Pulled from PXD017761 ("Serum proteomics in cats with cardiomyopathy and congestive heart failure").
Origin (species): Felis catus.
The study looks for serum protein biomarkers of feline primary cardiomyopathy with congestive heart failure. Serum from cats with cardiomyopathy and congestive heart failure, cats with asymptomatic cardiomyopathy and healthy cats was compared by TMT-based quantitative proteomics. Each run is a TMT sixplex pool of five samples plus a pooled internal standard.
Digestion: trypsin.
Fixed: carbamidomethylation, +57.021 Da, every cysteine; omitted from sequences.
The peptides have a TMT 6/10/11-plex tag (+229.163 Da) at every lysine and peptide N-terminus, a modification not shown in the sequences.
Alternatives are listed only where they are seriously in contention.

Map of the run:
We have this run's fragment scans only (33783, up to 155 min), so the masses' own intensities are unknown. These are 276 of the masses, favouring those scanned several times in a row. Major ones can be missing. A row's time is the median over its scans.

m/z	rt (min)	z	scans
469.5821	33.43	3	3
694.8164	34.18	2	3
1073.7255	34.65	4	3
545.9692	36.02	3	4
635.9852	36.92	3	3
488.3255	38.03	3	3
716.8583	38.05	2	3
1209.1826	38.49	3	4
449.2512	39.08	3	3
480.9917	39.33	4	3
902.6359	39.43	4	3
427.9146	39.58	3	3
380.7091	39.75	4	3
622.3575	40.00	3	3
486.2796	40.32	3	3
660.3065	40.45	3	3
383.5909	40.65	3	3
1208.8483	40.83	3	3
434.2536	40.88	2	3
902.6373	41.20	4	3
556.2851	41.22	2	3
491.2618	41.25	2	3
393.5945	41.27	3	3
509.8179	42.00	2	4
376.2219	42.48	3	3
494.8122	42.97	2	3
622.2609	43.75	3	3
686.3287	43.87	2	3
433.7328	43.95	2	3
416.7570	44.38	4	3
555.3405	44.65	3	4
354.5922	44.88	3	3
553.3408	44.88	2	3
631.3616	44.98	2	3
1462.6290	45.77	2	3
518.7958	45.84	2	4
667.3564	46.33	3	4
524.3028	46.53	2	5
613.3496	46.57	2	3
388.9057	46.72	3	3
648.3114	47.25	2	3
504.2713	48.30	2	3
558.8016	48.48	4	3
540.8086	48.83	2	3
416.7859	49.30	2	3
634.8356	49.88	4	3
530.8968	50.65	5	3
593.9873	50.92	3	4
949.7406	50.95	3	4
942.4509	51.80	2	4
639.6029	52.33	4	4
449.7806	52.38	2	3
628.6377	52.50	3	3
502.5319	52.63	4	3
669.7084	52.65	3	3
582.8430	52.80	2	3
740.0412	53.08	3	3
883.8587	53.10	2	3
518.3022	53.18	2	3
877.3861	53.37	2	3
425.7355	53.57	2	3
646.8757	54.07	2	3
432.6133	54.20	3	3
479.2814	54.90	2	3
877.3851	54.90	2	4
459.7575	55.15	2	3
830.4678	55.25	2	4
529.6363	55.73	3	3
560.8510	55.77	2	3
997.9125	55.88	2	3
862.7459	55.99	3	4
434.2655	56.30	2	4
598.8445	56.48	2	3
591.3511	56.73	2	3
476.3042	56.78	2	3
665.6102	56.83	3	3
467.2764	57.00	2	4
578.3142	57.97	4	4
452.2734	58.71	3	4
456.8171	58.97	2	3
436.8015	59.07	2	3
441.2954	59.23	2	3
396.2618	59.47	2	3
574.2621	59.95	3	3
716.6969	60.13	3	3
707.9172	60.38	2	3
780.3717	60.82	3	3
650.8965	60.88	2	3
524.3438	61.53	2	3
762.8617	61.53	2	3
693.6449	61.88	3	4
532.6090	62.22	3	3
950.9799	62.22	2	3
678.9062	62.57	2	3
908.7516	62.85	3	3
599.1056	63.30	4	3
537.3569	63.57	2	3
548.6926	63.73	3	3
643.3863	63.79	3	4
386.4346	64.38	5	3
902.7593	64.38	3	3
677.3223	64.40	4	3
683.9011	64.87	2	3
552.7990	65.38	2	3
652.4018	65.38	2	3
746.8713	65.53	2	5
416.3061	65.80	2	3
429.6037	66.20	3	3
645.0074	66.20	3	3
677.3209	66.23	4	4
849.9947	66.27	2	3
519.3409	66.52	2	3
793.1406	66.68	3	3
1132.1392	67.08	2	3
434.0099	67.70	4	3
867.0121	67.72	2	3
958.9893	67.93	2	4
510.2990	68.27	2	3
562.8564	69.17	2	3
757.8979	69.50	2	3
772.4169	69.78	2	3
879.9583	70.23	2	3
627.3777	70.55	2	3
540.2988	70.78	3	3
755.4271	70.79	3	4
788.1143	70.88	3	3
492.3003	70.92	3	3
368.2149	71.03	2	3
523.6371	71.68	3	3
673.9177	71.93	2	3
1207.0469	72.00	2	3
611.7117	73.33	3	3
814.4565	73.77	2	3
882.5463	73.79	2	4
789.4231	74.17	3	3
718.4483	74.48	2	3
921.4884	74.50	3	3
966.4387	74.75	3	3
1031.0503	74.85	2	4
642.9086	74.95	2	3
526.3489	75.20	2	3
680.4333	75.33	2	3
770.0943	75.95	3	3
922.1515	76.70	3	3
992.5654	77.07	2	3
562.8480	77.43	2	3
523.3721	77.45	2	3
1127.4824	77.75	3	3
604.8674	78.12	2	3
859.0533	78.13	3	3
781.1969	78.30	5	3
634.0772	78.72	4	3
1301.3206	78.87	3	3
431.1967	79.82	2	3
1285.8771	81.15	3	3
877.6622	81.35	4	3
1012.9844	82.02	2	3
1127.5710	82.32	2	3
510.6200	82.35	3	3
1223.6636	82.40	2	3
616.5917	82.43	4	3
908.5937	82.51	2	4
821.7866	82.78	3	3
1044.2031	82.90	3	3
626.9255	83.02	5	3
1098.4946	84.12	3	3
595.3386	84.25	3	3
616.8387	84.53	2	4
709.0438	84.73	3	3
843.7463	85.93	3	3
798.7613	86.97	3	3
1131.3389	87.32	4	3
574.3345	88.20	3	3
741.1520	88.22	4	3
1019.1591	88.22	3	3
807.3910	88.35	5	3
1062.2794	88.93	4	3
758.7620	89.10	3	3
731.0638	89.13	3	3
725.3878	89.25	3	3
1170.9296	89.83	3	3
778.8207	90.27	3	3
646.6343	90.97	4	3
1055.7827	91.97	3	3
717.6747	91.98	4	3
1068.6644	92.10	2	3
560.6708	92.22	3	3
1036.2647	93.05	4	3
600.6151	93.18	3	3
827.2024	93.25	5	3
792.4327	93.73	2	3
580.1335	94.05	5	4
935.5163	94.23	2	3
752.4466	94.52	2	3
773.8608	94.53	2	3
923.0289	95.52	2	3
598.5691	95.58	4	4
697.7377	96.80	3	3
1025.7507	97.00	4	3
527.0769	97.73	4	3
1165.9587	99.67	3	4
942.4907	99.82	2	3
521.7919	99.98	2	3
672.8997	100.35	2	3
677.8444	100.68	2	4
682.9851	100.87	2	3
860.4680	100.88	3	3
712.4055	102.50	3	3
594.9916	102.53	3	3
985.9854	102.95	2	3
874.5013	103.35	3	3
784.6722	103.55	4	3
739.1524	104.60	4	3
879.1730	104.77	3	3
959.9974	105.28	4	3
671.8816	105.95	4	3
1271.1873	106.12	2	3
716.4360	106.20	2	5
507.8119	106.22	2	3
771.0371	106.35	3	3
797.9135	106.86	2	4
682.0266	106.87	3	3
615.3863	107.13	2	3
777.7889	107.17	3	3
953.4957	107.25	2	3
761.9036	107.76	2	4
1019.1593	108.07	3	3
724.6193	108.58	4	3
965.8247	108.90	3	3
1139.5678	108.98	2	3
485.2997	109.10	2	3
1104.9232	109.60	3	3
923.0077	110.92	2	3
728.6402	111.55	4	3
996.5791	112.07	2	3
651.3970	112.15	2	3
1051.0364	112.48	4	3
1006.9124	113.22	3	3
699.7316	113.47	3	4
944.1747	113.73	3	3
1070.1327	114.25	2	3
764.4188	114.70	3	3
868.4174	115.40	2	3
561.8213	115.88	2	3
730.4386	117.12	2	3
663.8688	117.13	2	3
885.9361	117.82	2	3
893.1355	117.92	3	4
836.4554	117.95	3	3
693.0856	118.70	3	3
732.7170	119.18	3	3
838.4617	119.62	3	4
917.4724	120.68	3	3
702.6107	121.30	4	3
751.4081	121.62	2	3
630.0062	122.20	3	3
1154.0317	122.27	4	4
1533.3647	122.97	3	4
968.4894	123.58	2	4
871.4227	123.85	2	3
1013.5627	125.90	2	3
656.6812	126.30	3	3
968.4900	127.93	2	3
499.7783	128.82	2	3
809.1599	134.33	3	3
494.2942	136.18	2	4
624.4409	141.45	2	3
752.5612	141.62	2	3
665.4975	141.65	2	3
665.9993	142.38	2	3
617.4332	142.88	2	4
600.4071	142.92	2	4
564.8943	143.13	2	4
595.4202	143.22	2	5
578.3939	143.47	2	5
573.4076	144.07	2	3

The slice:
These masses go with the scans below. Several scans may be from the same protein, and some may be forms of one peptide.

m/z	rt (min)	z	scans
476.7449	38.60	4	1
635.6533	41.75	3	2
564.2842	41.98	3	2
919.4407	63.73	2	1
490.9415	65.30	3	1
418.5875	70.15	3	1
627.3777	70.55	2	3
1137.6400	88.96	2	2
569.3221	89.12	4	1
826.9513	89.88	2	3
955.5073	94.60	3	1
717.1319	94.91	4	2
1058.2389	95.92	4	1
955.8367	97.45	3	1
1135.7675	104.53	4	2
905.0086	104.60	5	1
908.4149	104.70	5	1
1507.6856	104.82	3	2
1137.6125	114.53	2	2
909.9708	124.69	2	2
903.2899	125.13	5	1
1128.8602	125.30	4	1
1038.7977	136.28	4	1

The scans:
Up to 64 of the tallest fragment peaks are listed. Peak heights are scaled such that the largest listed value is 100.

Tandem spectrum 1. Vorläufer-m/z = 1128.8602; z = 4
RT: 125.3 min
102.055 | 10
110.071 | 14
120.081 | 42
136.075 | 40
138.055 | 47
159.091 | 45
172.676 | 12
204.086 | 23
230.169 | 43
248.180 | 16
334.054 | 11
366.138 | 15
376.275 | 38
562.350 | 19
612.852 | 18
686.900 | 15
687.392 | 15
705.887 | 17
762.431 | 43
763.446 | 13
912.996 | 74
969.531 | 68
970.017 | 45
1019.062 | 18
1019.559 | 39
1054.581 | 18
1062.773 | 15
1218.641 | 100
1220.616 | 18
Assignments: 376.275 y1 +K; 562.350 y2 +W; 1218.641 y8; 612.852 b6^2; 705.887 b7^2 +W; 762.431 b8^2 +I; 912.996 b10^2 +WD; 969.531 b11^2 +L; 1019.062 b12^2 +V; 1054.581 b13^2 +A; 102.055 E immonium; 120.081 F immonium; 136.075 Y immonium; 159.091 W immonium; 230.169 cleaved tag; 1019.559 b12^2+i
Possible sequences:
1. KYFPETWIWDLVAVDASGVAEVGVTVPDTITEWK isolated at M+3	0.90
Protein: Alpha-2-macroglobulin (A2M, A0ABI7YCN6)

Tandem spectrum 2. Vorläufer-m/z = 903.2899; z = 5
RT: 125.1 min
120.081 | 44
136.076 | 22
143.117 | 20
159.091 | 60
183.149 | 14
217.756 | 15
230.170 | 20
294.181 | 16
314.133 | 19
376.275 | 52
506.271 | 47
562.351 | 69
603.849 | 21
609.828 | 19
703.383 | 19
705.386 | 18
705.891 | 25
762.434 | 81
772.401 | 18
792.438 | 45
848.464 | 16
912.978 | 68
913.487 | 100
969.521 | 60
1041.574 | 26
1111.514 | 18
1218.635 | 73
Assignments: 376.275 y1 +K; 562.351 y2 +W; 792.438 y4 +TE; 1218.635 y8; 609.828 y8^2; 705.891 b7^2; 762.434 b8^2 +I; 912.978 b10^2 +WD; 969.521 b11^2 +L; 603.849 b6-18^2; 314.133 internal PDT; 120.081 F immonium; 136.076 Y immonium; 159.091 W immonium; 230.170 cleaved tag; 913.487 b10^2+i
Possible sequences:
1. KYFPETWIWDLVAVDASGVAEVGVTVPDTITEWK isolated at M+3	0.60
Protein: Alpha-2-macroglobulin (A2M, A0ABI7YCN6), if the peptide is right

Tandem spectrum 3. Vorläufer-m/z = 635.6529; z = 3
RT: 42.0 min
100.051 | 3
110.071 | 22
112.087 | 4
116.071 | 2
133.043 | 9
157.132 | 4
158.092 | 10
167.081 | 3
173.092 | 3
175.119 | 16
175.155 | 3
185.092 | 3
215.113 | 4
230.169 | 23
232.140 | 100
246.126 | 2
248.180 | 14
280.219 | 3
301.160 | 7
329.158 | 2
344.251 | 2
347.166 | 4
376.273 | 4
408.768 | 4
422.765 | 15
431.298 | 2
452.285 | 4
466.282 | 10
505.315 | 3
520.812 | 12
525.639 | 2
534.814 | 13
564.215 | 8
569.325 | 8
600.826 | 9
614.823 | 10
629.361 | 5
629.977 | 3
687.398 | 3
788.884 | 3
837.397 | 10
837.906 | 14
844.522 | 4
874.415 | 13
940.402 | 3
Assignments: 175.119 y1 +R; 232.140 y2 +G; 347.166 y3 +N[+0.9840]; 564.215 y5 +CG; 844.522 b3 +KQE; 422.765 b3^2; 466.282 b4^2 +S; 534.814 b5^2 +H; 614.823 b6^2 +C; 837.397 b10^2; 158.092 y1-17; 215.113 y2-17; 329.158 y3-18; 629.977 prec-17^3; 110.071 H immonium; 112.087 R-17 immonium; 133.043 C(cam) immonium; 230.169 cleaved tag; 837.906 b10^2+i
Possible sequences:
1. KQESHCICGN[+0.9840]GR	0.99
Protein: Alpha-2-macroglobulin (A2M, A0ABI7YCN6)

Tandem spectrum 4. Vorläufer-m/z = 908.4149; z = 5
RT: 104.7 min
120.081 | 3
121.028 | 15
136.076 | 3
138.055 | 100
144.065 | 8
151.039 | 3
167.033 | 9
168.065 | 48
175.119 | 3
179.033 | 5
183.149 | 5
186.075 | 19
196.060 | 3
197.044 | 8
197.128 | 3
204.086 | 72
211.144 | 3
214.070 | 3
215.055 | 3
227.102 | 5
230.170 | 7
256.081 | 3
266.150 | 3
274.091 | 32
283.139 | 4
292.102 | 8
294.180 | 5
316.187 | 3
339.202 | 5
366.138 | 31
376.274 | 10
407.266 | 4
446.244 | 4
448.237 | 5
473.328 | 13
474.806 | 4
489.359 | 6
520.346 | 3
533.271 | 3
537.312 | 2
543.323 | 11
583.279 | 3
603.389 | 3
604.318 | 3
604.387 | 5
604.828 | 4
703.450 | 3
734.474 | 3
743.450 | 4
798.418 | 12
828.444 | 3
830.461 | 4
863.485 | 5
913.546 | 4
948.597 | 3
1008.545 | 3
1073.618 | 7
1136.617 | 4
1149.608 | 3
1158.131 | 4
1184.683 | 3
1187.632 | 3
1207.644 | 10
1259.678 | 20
Assignments: 175.119 y1 +R; 543.323 y5; 743.450 y7 +SL; 913.546 y9 +GL; 1184.683 y12 +TGL; 138.055 HexNAc fragment; 144.065 HexNAc fragment; 168.065 HexNAc-2H2O; 186.075 HexNAc-H2O; 204.086 HexNAc; 366.138 HexHexNAc; 1158.131 Y0^2; 1259.678 Y1^2; 183.149 internal LP-28; 211.144 internal LP; 230.170 cleaved tag
Possible sequences:
1. AGALCLSNDTGLGLSLPASLR, glycosylated (about 2223 Da of glycan, composition uncertain)	0.90
Protein: Alpha-2-macroglobulin (A2M, A0ABI7YCN6)

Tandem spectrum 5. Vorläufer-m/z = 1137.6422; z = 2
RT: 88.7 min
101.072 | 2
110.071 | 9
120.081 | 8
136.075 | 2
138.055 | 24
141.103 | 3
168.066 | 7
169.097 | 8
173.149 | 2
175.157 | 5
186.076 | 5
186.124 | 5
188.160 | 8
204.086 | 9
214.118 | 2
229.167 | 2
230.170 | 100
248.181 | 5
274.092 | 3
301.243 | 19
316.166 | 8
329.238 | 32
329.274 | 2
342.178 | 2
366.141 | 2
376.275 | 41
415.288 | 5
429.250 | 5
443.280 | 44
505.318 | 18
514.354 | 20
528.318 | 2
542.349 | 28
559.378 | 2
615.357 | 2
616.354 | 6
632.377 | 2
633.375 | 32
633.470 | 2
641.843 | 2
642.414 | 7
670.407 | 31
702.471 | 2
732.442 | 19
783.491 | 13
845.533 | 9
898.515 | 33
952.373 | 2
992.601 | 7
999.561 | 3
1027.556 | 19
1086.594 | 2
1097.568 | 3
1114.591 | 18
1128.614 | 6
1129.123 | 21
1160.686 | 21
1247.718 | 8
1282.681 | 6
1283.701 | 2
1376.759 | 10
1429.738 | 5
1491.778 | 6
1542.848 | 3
Assignments: 376.275 y1 +K; 505.318 y2 +E; 633.375 y3 +Q; 732.442 y4 +V; 845.533 y5 +L; 992.601 y6 +F; 1160.686 y8 +PA; 1247.718 y9 +S; 1376.759 y10 +E; 1491.778 y11 +D; 329.238 b1 +V; 443.280 b2 +N; 542.349 b3 +V; 670.407 b4 +Q; 783.491 b5 +L; 898.515 b6 +D; 1027.556 b7 +E; 1114.591 b8 +S; 1282.681 b10 +PA; 1429.738 b11 +F; 616.354 y3-17; 1097.568 b8-17; 301.243 a1; 415.288 a2; 514.354 a3; 642.414 a4; 999.561 a7; 1086.594 a8; 1129.123 prec-17^2; 141.103 internal PA-28; 169.097 internal PA; 186.124 internal NV-28; 214.118 internal NV; 316.166 internal PAF; 342.178 internal NVQ; 429.250 internal PAFL; 528.318 internal PAFLV; 101.072 Q immonium; 120.081 F immonium; 230.170 cleaved tag
Possible sequences:
1. VNVQLDESPAFLVQEK	0.99
Protein: Alpha-2-macroglobulin (A2M, A0ABI7YCN6)

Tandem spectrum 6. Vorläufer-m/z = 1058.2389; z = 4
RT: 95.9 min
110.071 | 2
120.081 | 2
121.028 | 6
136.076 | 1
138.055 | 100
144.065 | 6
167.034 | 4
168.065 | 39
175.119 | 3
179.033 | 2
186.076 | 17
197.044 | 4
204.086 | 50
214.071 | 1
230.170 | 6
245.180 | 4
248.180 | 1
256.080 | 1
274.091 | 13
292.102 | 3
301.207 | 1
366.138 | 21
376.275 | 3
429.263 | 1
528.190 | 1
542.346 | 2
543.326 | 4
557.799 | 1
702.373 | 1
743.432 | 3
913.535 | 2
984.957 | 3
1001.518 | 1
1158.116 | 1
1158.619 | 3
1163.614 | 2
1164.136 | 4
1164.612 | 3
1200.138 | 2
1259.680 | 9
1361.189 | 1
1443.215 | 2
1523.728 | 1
Assignments: 175.119 y1 +R; 543.326 y5; 743.432 y7 +SL; 913.535 y9 +GL; 301.207 b1 +A; 429.263 b3 +GA; 542.346 b4 +L; 702.373 b5 +C; 138.055 HexNAc fragment; 144.065 HexNAc fragment; 168.065 HexNAc-2H2O; 186.076 HexNAc-H2O; 204.086 HexNAc; 274.091 NeuAc-H2O; 292.102 NeuAc; 366.138 HexHexNAc; 528.190 Hex2HexNAc; 1158.116 Y0^2; 1259.680 Y1^2; 1361.189 Y2^2; 230.170 cleaved tag; 1158.619 Y0^2+i
Possible sequences:
1. AGALCLSN[+1913.6770]DTGLGLSLPASLR isolated at M+1	0.90
Protein: Alpha-2-macroglobulin (A2M, A0ABI7YCN6)

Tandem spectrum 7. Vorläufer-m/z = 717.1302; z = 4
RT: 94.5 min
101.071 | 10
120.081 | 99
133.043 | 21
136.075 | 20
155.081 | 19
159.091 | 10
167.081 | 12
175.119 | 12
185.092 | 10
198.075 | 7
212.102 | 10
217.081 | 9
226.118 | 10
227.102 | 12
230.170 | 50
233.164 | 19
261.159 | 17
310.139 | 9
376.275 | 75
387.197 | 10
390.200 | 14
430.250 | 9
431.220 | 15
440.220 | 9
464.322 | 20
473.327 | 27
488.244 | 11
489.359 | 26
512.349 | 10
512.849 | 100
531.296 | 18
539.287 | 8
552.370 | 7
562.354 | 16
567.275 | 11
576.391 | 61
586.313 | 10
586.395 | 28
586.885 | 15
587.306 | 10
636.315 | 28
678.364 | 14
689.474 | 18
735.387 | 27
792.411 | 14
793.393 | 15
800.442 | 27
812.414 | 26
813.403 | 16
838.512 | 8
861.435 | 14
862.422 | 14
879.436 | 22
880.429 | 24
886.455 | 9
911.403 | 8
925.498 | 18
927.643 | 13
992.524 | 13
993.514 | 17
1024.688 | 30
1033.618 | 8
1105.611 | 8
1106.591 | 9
Assignments: 376.275 y1 +K; 489.359 y2 +L; 576.391 y3 +S; 689.474 y4 +L; 800.442 y13^2; 430.250 b2 +EA; 531.296 b3 +T; 678.364 b4 +F; 792.411 b5 +N; 879.436 b6 +S; 992.524 b7 +L; 1105.611 b8 +L; 861.435 b6-18; 310.139 internal PPD; 567.275 internal PPDTGV; 101.071 Q immonium; 120.081 F immonium; 133.043 C(cam) immonium; 230.170 cleaved tag
Possible sequences:
1. EATFNSLLCPPDTGVSEQLSLK isolated at M+1	0.80
Protein: Alpha-2-macroglobulin (A2M, A0ABI7YCN6), if the peptide is right

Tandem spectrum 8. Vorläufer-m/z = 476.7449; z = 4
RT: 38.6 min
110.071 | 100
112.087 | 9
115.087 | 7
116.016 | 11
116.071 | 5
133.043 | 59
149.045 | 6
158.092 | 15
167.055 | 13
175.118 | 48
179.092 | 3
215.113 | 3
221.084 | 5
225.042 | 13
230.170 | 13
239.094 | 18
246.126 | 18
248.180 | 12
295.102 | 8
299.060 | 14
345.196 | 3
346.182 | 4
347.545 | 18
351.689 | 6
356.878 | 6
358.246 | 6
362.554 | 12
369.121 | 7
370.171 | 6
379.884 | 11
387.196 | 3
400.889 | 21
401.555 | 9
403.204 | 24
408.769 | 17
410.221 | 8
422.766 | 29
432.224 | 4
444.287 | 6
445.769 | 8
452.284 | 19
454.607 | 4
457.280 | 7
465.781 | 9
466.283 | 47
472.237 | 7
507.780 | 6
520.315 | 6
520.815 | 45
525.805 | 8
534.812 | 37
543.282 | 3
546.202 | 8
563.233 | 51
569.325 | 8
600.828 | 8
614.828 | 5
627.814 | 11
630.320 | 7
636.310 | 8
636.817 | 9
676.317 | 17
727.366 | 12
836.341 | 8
Against scan 3, this peptide measures about 0.99 Da lighter. The peaks in common include scan 3's b3^2, b4^2, b5^2, b6^2 and y1. Shifted by that mass: that scan's y3 to 346.182, y5 to 563.233.
Assignments: 175.118 y1 +R; 346.182 y3 +NG; 403.204 y4 +G; 563.233 y5 +C; 676.317 y6 +I; 836.341 y7 +C; 358.246 b2^2 +KQ; 422.766 b3^2 +E; 466.283 b4^2 +S; 534.812 b5^2 +H; 356.878 b5^3; 614.828 b6^2 +C; 410.221 b6^3; 158.092 y1-17; 215.113 y2-17; 457.280 b4-18^2; 525.805 b5-18^2; 110.071 H immonium; 112.087 R-17 immonium; 133.043 C(cam) immonium; 230.170 cleaved tag
Possible sequences:
1. KQESHCICGNGR	0.99
Protein: Alpha-2-macroglobulin (A2M, A0ABI7YCN6)

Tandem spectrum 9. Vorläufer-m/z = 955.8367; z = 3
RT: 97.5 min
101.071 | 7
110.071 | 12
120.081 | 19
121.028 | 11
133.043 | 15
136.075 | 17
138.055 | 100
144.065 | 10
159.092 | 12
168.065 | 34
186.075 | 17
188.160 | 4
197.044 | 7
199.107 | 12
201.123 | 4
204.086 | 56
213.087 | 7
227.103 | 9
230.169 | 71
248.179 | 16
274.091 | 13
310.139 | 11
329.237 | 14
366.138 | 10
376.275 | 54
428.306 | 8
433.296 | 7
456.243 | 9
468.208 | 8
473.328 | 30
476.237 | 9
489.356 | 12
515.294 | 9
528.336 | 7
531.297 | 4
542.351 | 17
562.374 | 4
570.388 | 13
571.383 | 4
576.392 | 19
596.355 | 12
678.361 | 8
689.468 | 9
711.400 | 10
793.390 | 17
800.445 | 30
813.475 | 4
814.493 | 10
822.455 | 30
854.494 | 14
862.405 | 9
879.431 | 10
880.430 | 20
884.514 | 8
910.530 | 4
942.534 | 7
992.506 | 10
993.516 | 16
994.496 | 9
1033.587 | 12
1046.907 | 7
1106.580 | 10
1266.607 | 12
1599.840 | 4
Assignments: 376.275 y1 +K; 489.356 y2 +L; 576.392 y3 +S; 689.468 y4 +L; 800.445 y13^2; 531.297 b3 +EAT; 678.361 b4 +F; 793.390 b5 +N[+0.9840]; 880.430 b6 +S; 993.516 b7 +L; 1106.580 b8 +L; 1266.607 b9 +C; 862.405 b6-18; 310.139 internal PPD; 468.208 internal PPDTG; 101.071 Q immonium; 120.081 F immonium; 133.043 C(cam) immonium; 230.169 cleaved tag
Possible sequences:
1. EATFN[+0.9840]SLLCPPDTGVSEQLSLK	0.99
Protein: Alpha-2-macroglobulin (A2M, A0ABI7YCN6)

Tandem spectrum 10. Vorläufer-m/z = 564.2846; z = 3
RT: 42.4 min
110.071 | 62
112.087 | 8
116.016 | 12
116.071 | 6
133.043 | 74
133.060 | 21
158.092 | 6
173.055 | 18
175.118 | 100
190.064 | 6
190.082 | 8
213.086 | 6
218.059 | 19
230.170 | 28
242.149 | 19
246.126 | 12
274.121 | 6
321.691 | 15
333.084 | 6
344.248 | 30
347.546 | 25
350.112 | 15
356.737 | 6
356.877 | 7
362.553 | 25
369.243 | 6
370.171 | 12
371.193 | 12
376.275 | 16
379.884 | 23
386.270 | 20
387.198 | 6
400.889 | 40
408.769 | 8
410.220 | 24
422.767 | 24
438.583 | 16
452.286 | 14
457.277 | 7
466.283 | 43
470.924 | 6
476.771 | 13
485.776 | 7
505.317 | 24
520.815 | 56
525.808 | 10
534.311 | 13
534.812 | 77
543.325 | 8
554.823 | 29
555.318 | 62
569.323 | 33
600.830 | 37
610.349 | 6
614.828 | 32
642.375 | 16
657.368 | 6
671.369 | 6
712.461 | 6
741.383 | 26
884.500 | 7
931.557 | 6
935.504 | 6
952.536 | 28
Compared with scan 8, this peptide measures about 213.12 Da lighter. Shared peaks include that scan's b3^2, b4^2, b5^2 and b6^2. Shifted by that mass: that scan's y3 to 133.060 (y1 here), y4 to 190.082 (y2 here), y5 to 350.112 (y3 here).
Assignments: 133.060 y1 +N; 190.082 y2 +G; 350.112 y3 +C; 422.767 b3^2 +KQE; 931.557 b4 +S; 466.283 b4^2; 534.812 b5^2 +H; 614.828 b6^2 +C; 671.369 b7^2 +I; 173.055 y2-17; 333.084 y3-17; 457.277 b4-18^2; 525.808 b5-18^2; 110.071 H immonium; 133.043 C(cam) immonium; 230.170 cleaved tag
Possible sequences:
1. KQESHCICGN	0.99
Protein: Alpha-2-macroglobulin (A2M, A0ABI7YCN6)

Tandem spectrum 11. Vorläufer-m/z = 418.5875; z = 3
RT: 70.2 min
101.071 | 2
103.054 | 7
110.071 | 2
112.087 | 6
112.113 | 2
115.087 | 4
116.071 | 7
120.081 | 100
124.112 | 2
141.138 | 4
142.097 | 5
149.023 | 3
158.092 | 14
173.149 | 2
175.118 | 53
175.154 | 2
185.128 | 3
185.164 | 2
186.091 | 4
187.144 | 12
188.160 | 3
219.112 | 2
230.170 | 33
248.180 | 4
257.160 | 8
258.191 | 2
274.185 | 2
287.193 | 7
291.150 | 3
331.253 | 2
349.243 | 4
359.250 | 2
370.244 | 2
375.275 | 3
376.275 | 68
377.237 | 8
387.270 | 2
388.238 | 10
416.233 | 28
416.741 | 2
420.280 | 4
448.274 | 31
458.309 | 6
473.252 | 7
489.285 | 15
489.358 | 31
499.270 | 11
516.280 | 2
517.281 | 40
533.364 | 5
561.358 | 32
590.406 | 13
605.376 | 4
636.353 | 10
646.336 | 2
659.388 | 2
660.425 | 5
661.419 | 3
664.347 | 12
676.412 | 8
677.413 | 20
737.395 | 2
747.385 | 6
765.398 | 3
Assignments: 376.275 y1 +K; 489.358 y2 +L; 590.406 y3 +T; 287.193 b1 +G; 416.233 b2 +E; 517.281 b3 +T; 664.347 b4 +F; 765.398 b5 +T; 359.250 y1-17; 499.270 b3-18; 646.336 b4-18; 747.385 b5-18; 388.238 a2; 489.285 a3; 636.353 a4; 120.081 F immonium; 230.170 cleaved tag
Possible sequences:
1. GETFTLK	0.98
Protein: Alpha-2-macroglobulin (A2M, A0ABI7YCN6)

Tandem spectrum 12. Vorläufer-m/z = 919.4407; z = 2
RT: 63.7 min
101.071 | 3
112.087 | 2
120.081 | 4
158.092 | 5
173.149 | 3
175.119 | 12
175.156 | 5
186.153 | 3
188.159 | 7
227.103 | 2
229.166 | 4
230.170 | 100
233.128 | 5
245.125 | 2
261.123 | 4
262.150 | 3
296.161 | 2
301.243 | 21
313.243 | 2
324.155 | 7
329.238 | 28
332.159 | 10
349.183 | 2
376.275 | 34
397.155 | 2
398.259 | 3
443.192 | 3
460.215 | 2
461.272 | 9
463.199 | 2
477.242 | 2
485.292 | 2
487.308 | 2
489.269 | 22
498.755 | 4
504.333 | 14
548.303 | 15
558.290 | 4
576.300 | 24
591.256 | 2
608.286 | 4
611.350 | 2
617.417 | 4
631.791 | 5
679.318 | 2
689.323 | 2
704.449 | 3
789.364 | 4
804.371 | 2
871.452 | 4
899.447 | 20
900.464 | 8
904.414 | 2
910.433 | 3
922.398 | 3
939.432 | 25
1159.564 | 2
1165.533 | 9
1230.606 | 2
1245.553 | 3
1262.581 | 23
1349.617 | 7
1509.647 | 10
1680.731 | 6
Assignments: 175.119 y1 +R; 262.150 y2 +S; 349.183 y3 +S; 477.242 y4 +Q; 608.286 y5 +M; 679.318 y6 +A; 939.432 y8 +PY; 1165.533 y10 +PE; 1262.581 y11 +P; 631.791 y11^2; 1349.617 y12 +S; 1509.647 y13 +C; 329.238 b1 +V; 489.269 b2 +C; 576.300 b3 +S; 899.447 b6 +PPE; 1159.564 b8 +PY; 1230.606 b9 +A; 158.092 y1-17; 245.125 y2-17; 332.159 y3-17; 460.215 y4-17; 591.256 y5-17; 1245.553 y11-17; 558.290 b3-18; 301.243 a1; 461.272 a2; 548.303 a3; 871.452 a6; 910.433 prec-18^2; 227.103 internal PE; 233.128 internal PY-28; 261.123 internal PY; 324.155 internal PPE; 463.199 internal PYAM; 101.071 Q immonium; 112.087 R-17 immonium; 230.170 cleaved tag
Possible sequences:
1. VCSPPEPYAMQSSR	0.99
Protein: Alpha-2-macroglobulin (A2M, A0ABI7YCN6)

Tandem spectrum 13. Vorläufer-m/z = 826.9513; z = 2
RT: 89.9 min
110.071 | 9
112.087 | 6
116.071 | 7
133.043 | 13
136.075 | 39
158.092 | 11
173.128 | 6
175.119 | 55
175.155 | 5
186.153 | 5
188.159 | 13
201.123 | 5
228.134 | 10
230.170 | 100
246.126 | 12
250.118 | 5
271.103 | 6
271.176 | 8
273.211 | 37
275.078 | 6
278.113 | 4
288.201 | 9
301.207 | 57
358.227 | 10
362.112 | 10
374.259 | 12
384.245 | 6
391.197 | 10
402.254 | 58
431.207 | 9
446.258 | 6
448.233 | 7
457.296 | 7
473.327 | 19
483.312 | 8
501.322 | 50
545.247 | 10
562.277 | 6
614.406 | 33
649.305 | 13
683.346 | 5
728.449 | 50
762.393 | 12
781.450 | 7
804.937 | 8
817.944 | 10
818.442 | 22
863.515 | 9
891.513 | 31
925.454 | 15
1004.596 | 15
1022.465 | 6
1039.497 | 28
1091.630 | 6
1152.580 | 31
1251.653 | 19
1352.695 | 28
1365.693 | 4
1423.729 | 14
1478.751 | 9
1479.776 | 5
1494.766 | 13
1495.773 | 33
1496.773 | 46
Assignments: 175.119 y1 +R; 288.201 y2 +I; 448.233 y3 +C; 562.277 y4 +N; 649.305 y5 +S; 762.393 y6 +L; 925.454 y7 +Y; 1039.497 y8 +N; 1152.580 y9 +L; 1251.653 y10 +V; 1352.695 y11 +T; 301.207 b1 +A; 402.254 b2 +T; 501.322 b3 +V; 614.406 b4 +L; 728.449 b5 +N; 891.513 b6 +Y; 1004.596 b7 +L; 1091.630 b8 +S; 1365.693 b10 +NC; 158.092 y1-17; 271.176 y2-17; 431.207 y3-17; 545.247 y4-17; 1022.465 y8-17; 384.245 b2-18; 483.312 b3-18; 273.211 a1; 374.259 a2; 473.327 a3; 863.515 a6; 817.944 prec-18^2; 818.442 prec-17^2; 173.128 internal TV-28; 201.123 internal TV; 228.134 internal LN; 250.118 internal NY-28; 275.078 internal NC; 278.113 internal NY; 362.112 internal SNC; 391.197 internal LNY; 112.087 R-17 immonium; 133.043 C(cam) immonium; 136.075 Y immonium; 230.170 cleaved tag
Possible sequences:
1. ATVLNYLSNCIR	0.99
Protein: Alpha-2-macroglobulin (A2M, A0ABI7YCN6)

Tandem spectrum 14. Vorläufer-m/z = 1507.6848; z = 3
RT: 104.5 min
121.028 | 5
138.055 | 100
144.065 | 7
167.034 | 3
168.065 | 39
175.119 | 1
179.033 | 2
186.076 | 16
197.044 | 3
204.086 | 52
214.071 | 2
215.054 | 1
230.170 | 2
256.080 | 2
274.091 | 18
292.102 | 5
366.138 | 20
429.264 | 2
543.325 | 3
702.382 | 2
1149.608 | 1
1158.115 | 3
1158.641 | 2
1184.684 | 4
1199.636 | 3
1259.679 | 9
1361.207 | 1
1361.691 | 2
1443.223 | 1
Assignments: 175.119 y1 +R; 543.325 y5; 429.264 b3 +AGA; 702.382 b5 +LC; 138.055 HexNAc fragment; 144.065 HexNAc fragment; 168.065 HexNAc-2H2O; 186.076 HexNAc-H2O; 204.086 HexNAc; 274.091 NeuAc-H2O; 292.102 NeuAc; 366.138 HexHexNAc; 1259.679 Y1^2; 1361.207 Y2^2; 230.170 cleaved tag
Possible sequences:
1. AGALCLSN[+2204.7724]DTGLGLSLPASLR isolated at M+1	0.90
Protein: Alpha-2-macroglobulin (A2M, A0ABI7YCN6)

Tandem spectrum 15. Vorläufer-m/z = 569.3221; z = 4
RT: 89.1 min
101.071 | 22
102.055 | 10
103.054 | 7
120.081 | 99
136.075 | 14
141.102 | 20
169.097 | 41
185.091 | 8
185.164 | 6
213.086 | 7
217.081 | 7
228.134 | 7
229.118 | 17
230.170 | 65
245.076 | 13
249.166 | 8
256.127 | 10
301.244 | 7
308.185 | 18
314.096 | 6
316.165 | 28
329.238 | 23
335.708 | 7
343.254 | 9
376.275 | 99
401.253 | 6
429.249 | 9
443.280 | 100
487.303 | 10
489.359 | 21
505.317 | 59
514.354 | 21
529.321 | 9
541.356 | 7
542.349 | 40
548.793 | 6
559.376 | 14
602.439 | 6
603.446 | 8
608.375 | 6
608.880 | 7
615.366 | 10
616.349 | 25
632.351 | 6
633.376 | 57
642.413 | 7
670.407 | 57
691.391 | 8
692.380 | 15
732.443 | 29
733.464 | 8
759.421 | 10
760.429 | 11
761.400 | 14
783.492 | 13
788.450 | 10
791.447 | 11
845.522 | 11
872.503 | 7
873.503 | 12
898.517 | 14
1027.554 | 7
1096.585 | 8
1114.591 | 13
The same neutral mass as scan 5, in a different charge state and at about the same time. The peaks in common include scan 5's b6, b7, b8, y1, y2, y3, y4 and y5.
Assignments: 376.275 y1 +K; 505.317 y2 +E; 633.376 y3 +Q; 732.443 y4 +V; 845.522 y5 +L; 329.238 b1 +V; 443.280 b2 +N; 542.349 b3 +V; 670.407 b4 +Q; 783.492 b5 +L; 898.517 b6 +D; 1027.554 b7 +E; 1114.591 b8 +S; 487.303 y2-18; 615.366 y3-18; 616.349 y3-17; 308.185 y3-18^2; 1096.585 b8-18; 301.244 a1; 514.354 a3; 642.413 a4; 141.102 internal PA-28; 169.097 internal PA; 185.091 internal SP; 217.081 internal ES; 228.134 internal VQ; 229.118 internal LD; 245.076 internal DE; 256.127 internal SPA; 316.165 internal PAF; 429.249 internal PAFL; 101.071 Q immonium; 102.055 E immonium; 120.081 F immonium; 230.170 cleaved tag
Possible sequences:
1. VNVQLDESPAFLVQEK	0.99
Protein: Alpha-2-macroglobulin (A2M, A0ABI7YCN6)

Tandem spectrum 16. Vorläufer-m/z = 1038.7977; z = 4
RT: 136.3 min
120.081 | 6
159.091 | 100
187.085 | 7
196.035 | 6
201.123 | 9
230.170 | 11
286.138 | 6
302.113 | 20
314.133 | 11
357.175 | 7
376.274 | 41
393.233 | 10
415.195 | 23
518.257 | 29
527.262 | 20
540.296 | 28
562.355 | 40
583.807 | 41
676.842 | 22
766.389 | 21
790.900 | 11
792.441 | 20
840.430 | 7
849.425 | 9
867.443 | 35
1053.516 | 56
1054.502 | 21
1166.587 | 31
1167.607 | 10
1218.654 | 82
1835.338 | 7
Assignments: 376.274 y1 +K; 562.355 y2 +W; 792.441 y4 +TE; 1218.654 y8; 393.233 b1 +Y; 540.296 b2 +F; 766.389 b4 +PE; 867.443 b5 +T; 1053.516 b6 +W; 1166.587 b7 +I; 849.425 b5-18; 201.123 internal VT; 286.138 internal AVD; 302.113 internal WD; 314.133 internal PDT; 357.175 internal AVDA; 415.195 internal IWD; 120.081 F immonium; 159.091 W immonium; 230.170 cleaved tag
Possible sequences:
1. YFPETWIWDLVAVDASGVAEVGVTVPDTITEWK	0.90
Protein: Alpha-2-macroglobulin (A2M, A0ABI7YCN6)

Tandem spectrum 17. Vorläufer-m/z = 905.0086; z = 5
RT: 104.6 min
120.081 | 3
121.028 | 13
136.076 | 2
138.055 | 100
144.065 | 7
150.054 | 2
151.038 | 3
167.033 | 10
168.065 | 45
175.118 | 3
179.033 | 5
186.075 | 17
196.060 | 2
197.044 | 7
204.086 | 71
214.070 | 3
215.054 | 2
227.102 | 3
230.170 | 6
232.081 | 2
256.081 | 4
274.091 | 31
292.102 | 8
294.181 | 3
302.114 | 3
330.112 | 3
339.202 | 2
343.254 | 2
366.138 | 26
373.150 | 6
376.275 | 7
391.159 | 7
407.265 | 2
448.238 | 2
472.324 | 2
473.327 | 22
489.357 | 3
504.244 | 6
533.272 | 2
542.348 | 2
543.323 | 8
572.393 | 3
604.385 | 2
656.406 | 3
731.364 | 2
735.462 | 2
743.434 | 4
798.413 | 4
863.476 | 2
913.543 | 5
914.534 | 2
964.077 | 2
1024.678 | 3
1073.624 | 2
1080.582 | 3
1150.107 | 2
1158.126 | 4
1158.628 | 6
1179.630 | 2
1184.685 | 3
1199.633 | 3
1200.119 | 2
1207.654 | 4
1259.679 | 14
Assignments: nothing assigned
Possible sequences: unidentified

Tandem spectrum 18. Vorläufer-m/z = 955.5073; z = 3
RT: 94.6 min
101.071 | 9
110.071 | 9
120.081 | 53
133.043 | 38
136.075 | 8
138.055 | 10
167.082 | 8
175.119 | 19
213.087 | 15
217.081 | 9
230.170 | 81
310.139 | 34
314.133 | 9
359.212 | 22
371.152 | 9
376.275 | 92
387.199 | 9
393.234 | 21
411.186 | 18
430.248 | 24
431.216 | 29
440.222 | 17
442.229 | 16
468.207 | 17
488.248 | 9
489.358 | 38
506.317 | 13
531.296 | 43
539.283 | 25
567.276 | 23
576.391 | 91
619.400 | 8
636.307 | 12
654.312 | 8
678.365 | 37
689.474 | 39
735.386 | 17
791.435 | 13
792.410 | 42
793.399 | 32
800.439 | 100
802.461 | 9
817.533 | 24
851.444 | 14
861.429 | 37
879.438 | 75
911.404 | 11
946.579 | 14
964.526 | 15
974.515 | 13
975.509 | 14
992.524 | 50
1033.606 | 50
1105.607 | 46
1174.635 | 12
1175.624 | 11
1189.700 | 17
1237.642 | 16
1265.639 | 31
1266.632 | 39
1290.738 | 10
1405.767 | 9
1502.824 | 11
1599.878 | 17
Compared with scan 9, this peptide measures about 0.99 Da lighter. Recurring here: scan 9's b3, b4, y1, y2, y3, y4 and y13^2. Moved by the same mass: scan 9's b5 to 792.410, b6 to 879.438, b7 to 992.524, b8 to 1105.607, b9 to 1265.639.
Assignments: 376.275 y1 +K; 489.358 y2 +L; 576.391 y3 +S; 689.474 y4 +L; 817.533 y5 +Q; 946.579 y6 +E; 1033.606 y7 +S; 1189.700 y9 +GV; 1290.738 y10 +T; 1405.767 y11 +D; 1502.824 y12 +P; 1599.878 y13 +P; 800.439 y13^2; 359.212 b1 +E; 430.248 b2 +A; 531.296 b3 +T; 678.365 b4 +F; 792.410 b5 +N; 879.438 b6 +S; 992.524 b7 +L; 1105.607 b8 +L; 1265.639 b9 +C; 791.435 y13-18^2; 861.429 b6-18; 974.515 b7-18; 851.444 a6; 964.526 a7; 1237.642 a9; 213.087 internal PD; 217.081 internal DT; 310.139 internal PPD; 314.133 internal PDT; 371.152 internal PDTG; 411.186 internal PPDT; 468.207 internal PPDTG; 567.276 internal PPDTGV; 101.071 Q immonium; 120.081 F immonium; 133.043 C(cam) immonium; 230.170 cleaved tag; 1266.632 b9+i
Possible sequences:
1. EATFNSLLCPPDTGVSEQLSLK	0.99
Protein: Alpha-2-macroglobulin (A2M, A0ABI7YCN6)

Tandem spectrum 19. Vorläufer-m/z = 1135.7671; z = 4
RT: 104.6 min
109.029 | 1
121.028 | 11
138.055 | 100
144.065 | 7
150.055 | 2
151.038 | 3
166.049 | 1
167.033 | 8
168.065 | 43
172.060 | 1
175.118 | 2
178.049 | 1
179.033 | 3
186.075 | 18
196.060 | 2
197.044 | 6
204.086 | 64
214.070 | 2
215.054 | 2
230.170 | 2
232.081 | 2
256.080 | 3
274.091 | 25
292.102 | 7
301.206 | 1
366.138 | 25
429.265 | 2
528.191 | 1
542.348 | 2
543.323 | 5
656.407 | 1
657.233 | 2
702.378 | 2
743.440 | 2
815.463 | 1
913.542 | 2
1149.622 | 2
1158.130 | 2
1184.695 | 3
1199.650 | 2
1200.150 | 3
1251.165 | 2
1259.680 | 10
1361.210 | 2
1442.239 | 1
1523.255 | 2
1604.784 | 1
Assignments: 175.118 y1 +R; 543.323 y5; 656.407 y6 +L; 743.440 y7 +S; 913.542 y9 +GL; 1184.695 y12 +TGL; 301.206 b1 +A; 429.265 b3 +GA; 542.348 b4 +L; 702.378 b5 +C; 815.463 b6 +L; 138.055 HexNAc fragment; 144.065 HexNAc fragment; 168.065 HexNAc-2H2O; 186.075 HexNAc-H2O; 204.086 HexNAc; 366.138 HexHexNAc; 528.191 Hex2HexNAc; 1158.130 Y0^2; 1361.210 Y2^2; 1442.239 Y3^2; 1523.255 Y4^2; 230.170 cleaved tag
Possible sequences:
1. AGALCLSNDTGLGLSLPASLR with an N-glycan of about 2223 Da, composition not settled, taking the precursor as the M+2 isotope peak	0.90
Protein: Alpha-2-macroglobulin (A2M, A0ABI7YCN6)

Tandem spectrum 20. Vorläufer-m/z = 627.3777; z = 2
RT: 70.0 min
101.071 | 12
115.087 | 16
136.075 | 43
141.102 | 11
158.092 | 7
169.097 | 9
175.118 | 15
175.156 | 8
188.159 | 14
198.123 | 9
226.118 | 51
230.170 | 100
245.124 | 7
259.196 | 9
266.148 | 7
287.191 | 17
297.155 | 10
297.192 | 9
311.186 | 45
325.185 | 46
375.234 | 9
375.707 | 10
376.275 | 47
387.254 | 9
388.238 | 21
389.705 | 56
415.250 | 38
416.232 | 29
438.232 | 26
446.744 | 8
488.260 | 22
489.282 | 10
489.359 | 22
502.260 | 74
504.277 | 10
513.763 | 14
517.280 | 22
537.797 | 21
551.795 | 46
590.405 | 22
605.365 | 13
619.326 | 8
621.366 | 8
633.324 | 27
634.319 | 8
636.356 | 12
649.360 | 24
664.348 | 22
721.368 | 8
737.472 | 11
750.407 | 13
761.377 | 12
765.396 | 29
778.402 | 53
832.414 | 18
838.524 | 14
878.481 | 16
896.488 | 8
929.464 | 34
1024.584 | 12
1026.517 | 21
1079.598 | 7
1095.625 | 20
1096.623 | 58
The same neutral mass as scan 11, at another charge and at about the same time. The peaks in common include that scan's b1, b2, b3, b4, b5, y1, y2 and y3.
Assignments: 376.275 y1 +K; 489.359 y2 +L; 590.405 y3 +T; 737.472 y4 +F; 838.524 y5 +T; 287.191 b1 +G; 416.232 b2 +E; 517.280 b3 +T; 664.348 b4 +F; 765.396 b5 +T; 878.481 b6 +L; 259.196 a1; 388.238 a2; 489.282 a3; 636.356 a4; 230.170 cleaved tag
Possible sequences:
1. GETFTLK	0.99
Protein: Alpha-2-macroglobulin (A2M, A0ABI7YCN6)
Another precursor seems to contribute: GQPHEPQVYVLPPAQEELSR, 4+, precursor 626.58. Ions: 175.118 y1; 375.234 y3; 415.250 b2; 504.277 y4; 649.360 b4; 761.377 y6; 778.402 b5; 832.414 y7; 929.464 y8; 1026.517 y9

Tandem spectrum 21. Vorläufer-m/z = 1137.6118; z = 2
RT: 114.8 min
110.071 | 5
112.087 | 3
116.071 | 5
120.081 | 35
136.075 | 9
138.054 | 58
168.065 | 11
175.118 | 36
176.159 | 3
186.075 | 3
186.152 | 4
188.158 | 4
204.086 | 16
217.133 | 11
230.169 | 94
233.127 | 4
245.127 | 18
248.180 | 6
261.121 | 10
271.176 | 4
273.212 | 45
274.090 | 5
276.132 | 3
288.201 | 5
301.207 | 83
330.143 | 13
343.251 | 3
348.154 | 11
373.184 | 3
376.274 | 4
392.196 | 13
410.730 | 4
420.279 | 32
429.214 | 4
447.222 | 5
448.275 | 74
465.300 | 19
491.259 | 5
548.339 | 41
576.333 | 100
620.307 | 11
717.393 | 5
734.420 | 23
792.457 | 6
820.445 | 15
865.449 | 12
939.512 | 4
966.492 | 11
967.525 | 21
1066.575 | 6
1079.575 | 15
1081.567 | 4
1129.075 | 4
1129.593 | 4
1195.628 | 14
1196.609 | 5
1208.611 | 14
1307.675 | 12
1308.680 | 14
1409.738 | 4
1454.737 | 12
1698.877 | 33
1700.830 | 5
Assignments: 175.118 y1 +R; 288.201 y2 +I; 734.420 y6; 865.449 y7 +M; 966.492 y8 +T; 1079.575 y9 +L; 1208.611 y10 +E; 1307.675 y11 +V; 1454.737 y12 +F; 1698.877 y14 +PF; 301.207 b1 +A; 448.275 b2 +F; 576.333 b3 +Q; 820.445 b5 +PF; 967.525 b6 +F; 1066.575 b7 +V; 1195.628 b8 +E; 1409.738 b10 +LT; 271.176 y2-17; 717.393 y6-17; 273.212 a1; 420.279 a2; 548.339 a3; 792.457 a5; 1129.075 prec-17^2; 217.133 internal PF-28; 233.127 internal PY-28; 245.127 internal PF; 261.121 internal PY; 276.132 internal FQ; 330.143 internal TMP; 348.154 internal PYS; 373.184 internal FQP; 392.196 internal PFF; 447.222 internal PYSV; 491.259 internal PFFV; 620.307 internal PFFVE; 112.087 R-17 immonium; 120.081 F immonium; 136.075 Y immonium; 230.169 cleaved tag; 1308.680 y11+i
Possible sequences:
1. AFQPFFVELTMPYSVIR	0.99
Protein: Alpha-2-macroglobulin (A2M, A0ABI7YCN6)

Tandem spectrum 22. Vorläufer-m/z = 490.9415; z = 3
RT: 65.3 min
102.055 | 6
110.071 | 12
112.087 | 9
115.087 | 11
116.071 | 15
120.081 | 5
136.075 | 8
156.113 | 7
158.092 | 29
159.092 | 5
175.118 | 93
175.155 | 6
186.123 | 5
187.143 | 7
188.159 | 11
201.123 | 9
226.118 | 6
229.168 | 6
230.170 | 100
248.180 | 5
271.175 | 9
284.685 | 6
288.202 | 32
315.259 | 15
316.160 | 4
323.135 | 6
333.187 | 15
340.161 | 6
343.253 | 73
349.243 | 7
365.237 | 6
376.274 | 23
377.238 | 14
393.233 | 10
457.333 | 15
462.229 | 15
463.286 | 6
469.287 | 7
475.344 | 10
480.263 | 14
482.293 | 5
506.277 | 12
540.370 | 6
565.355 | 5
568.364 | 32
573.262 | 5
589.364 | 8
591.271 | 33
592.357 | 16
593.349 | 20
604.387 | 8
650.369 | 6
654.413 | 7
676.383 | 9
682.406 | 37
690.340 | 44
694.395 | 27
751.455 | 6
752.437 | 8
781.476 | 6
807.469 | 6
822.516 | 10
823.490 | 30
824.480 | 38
Assignments: 175.118 y1 +R; 333.187 y3 +SA; 462.229 y4 +E; 591.271 y5 +E; 690.340 y6 +V; 343.253 b1 +L; 568.364 b3 +PQ; 682.406 b4 +N; 781.476 b5 +V; 158.092 y1-17; 316.160 y3-17; 573.262 y5-18; 315.259 a1; 540.370 a3; 654.413 a4; 340.161 internal PQN; 102.055 E immonium; 112.087 R-17 immonium; 230.170 cleaved tag
Possible sequences:
1. LPQNVVEESAR	0.99
Protein: Alpha-2-macroglobulin (A2M, A0ABI7YCN6)

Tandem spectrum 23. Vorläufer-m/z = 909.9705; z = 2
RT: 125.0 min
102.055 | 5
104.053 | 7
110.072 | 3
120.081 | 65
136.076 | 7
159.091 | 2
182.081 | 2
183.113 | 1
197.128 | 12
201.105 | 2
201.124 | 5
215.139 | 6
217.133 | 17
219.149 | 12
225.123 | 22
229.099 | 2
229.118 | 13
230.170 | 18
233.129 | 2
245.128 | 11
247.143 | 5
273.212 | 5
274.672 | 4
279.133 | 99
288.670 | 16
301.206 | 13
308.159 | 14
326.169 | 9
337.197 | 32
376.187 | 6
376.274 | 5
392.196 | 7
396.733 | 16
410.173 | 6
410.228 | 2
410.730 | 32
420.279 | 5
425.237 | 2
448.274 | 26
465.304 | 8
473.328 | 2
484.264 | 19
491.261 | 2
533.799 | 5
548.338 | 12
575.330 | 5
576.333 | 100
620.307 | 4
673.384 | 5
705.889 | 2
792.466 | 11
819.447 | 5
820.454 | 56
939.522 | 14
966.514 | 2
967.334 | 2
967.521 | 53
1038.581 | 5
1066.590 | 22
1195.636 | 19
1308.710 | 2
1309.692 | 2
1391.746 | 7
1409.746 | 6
Relative to scan 21, the neutral mass is about 455.28 Da lighter. Recurring here: scan 21's b1, b2, b3, b5, b6, b7 and b8. Moved by the same mass: scan 21's y6 to 279.133 (y2 here), y7 to 410.173 (y3 here).
Assignments: 182.081 y1 +Y; 279.133 y2 +P; 410.173 y3 +M; 301.206 b1 +A; 448.274 b2 +F; 576.333 b3 +Q; 673.384 b4 +P; 820.454 b5 +F; 967.521 b6 +F; 1066.590 b7 +V; 1195.636 b8 +E; 1308.710 b9 +L; 1391.746 b10-18; 273.212 a1; 420.279 a2; 548.338 a3; 939.522 a6; 197.128 internal LT-18; 201.105 internal MP-28; 201.124 internal VE-28; 215.139 internal LT; 217.133 internal PF-28; 219.149 internal FV-28; 229.099 internal MP; 229.118 internal VE; 245.128 internal PF; 247.143 internal FV; 376.187 internal FVE; 392.196 internal PFF; 491.261 internal PFFV; 620.307 internal PFFVE; 102.055 E immonium; 104.053 M immonium; 120.081 F immonium; 136.076 Y immonium; 230.170 cleaved tag
Possible sequences:
1. AFQPFFVELTMPY	0.99
Protein: Alpha-2-macroglobulin (A2M, A0ABI7YCN6)

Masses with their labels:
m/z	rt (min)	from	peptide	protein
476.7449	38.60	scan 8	KQESHCICGNGR	A2M
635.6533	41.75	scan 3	KQESHCICGN[+0.9840]GR	A2M
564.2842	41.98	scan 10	KQESHCICGN	A2M
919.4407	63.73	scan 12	VCSPPEPYAMQSSR	A2M
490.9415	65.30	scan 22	LPQNVVEESAR	A2M
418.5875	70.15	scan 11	GETFTLK	A2M
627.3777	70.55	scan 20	GETFTLK	A2M
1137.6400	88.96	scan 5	VNVQLDESPAFLVQEK	A2M
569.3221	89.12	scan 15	VNVQLDESPAFLVQEK	A2M
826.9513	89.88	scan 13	ATVLNYLSNCIR	A2M
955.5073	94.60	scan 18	EATFNSLLCPPDTGVSEQLSLK	A2M
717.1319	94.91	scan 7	EATFNSLLCPPDTGVSEQLSLK isolated at M+1 (uncertain)	A2M, if the peptide is right
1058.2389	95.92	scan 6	AGALCLSN[+1913.6770]DTGLGLSLPASLR isolated at M+1	A2M
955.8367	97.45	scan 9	EATFN[+0.9840]SLLCPPDTGVSEQLSLK	A2M
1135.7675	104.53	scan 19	AGALCLSNDTGLGLSLPASLR carrying about 2223 Da of N-glycan of unsettled composition, taking the precursor as the M+2 isotope peak	A2M
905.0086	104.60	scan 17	unassigned	-
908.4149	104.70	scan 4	AGALCLSNDTGLGLSLPASLR, glycosylated (about 2223 Da of glycan, composition uncertain)	A2M
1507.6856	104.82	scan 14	AGALCLSN[+2204.7724]DTGLGLSLPASLR isolated at M+1	A2M
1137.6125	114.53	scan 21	AFQPFFVELTMPYSVIR	A2M
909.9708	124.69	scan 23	AFQPFFVELTMPY	A2M
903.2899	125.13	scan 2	KYFPETWIWDLVAVDASGVAEVGVTVPDTITEWK isolated at M+3 (uncertain)	A2M, if the peptide is right
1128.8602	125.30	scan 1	KYFPETWIWDLVAVDASGVAEVGVTVPDTITEWK isolated at M+3	A2M
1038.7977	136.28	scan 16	YFPETWIWDLVAVDASGVAEVGVTVPDTITEWK	A2M

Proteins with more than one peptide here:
- Scans 1, 3, 4, 5, 6, 8, 9, 10, 11, 12, 13, 14, 15, 16, 18, 19, 20, 21, 22 and 23: 13 peptides of Alpha-2-macroglobulin (A2M, A0ABI7YCN6). These scans cover residues 679-692, 725-843 and 903-935 of its 1464 residues. Scans 2 and 7 may belong here too.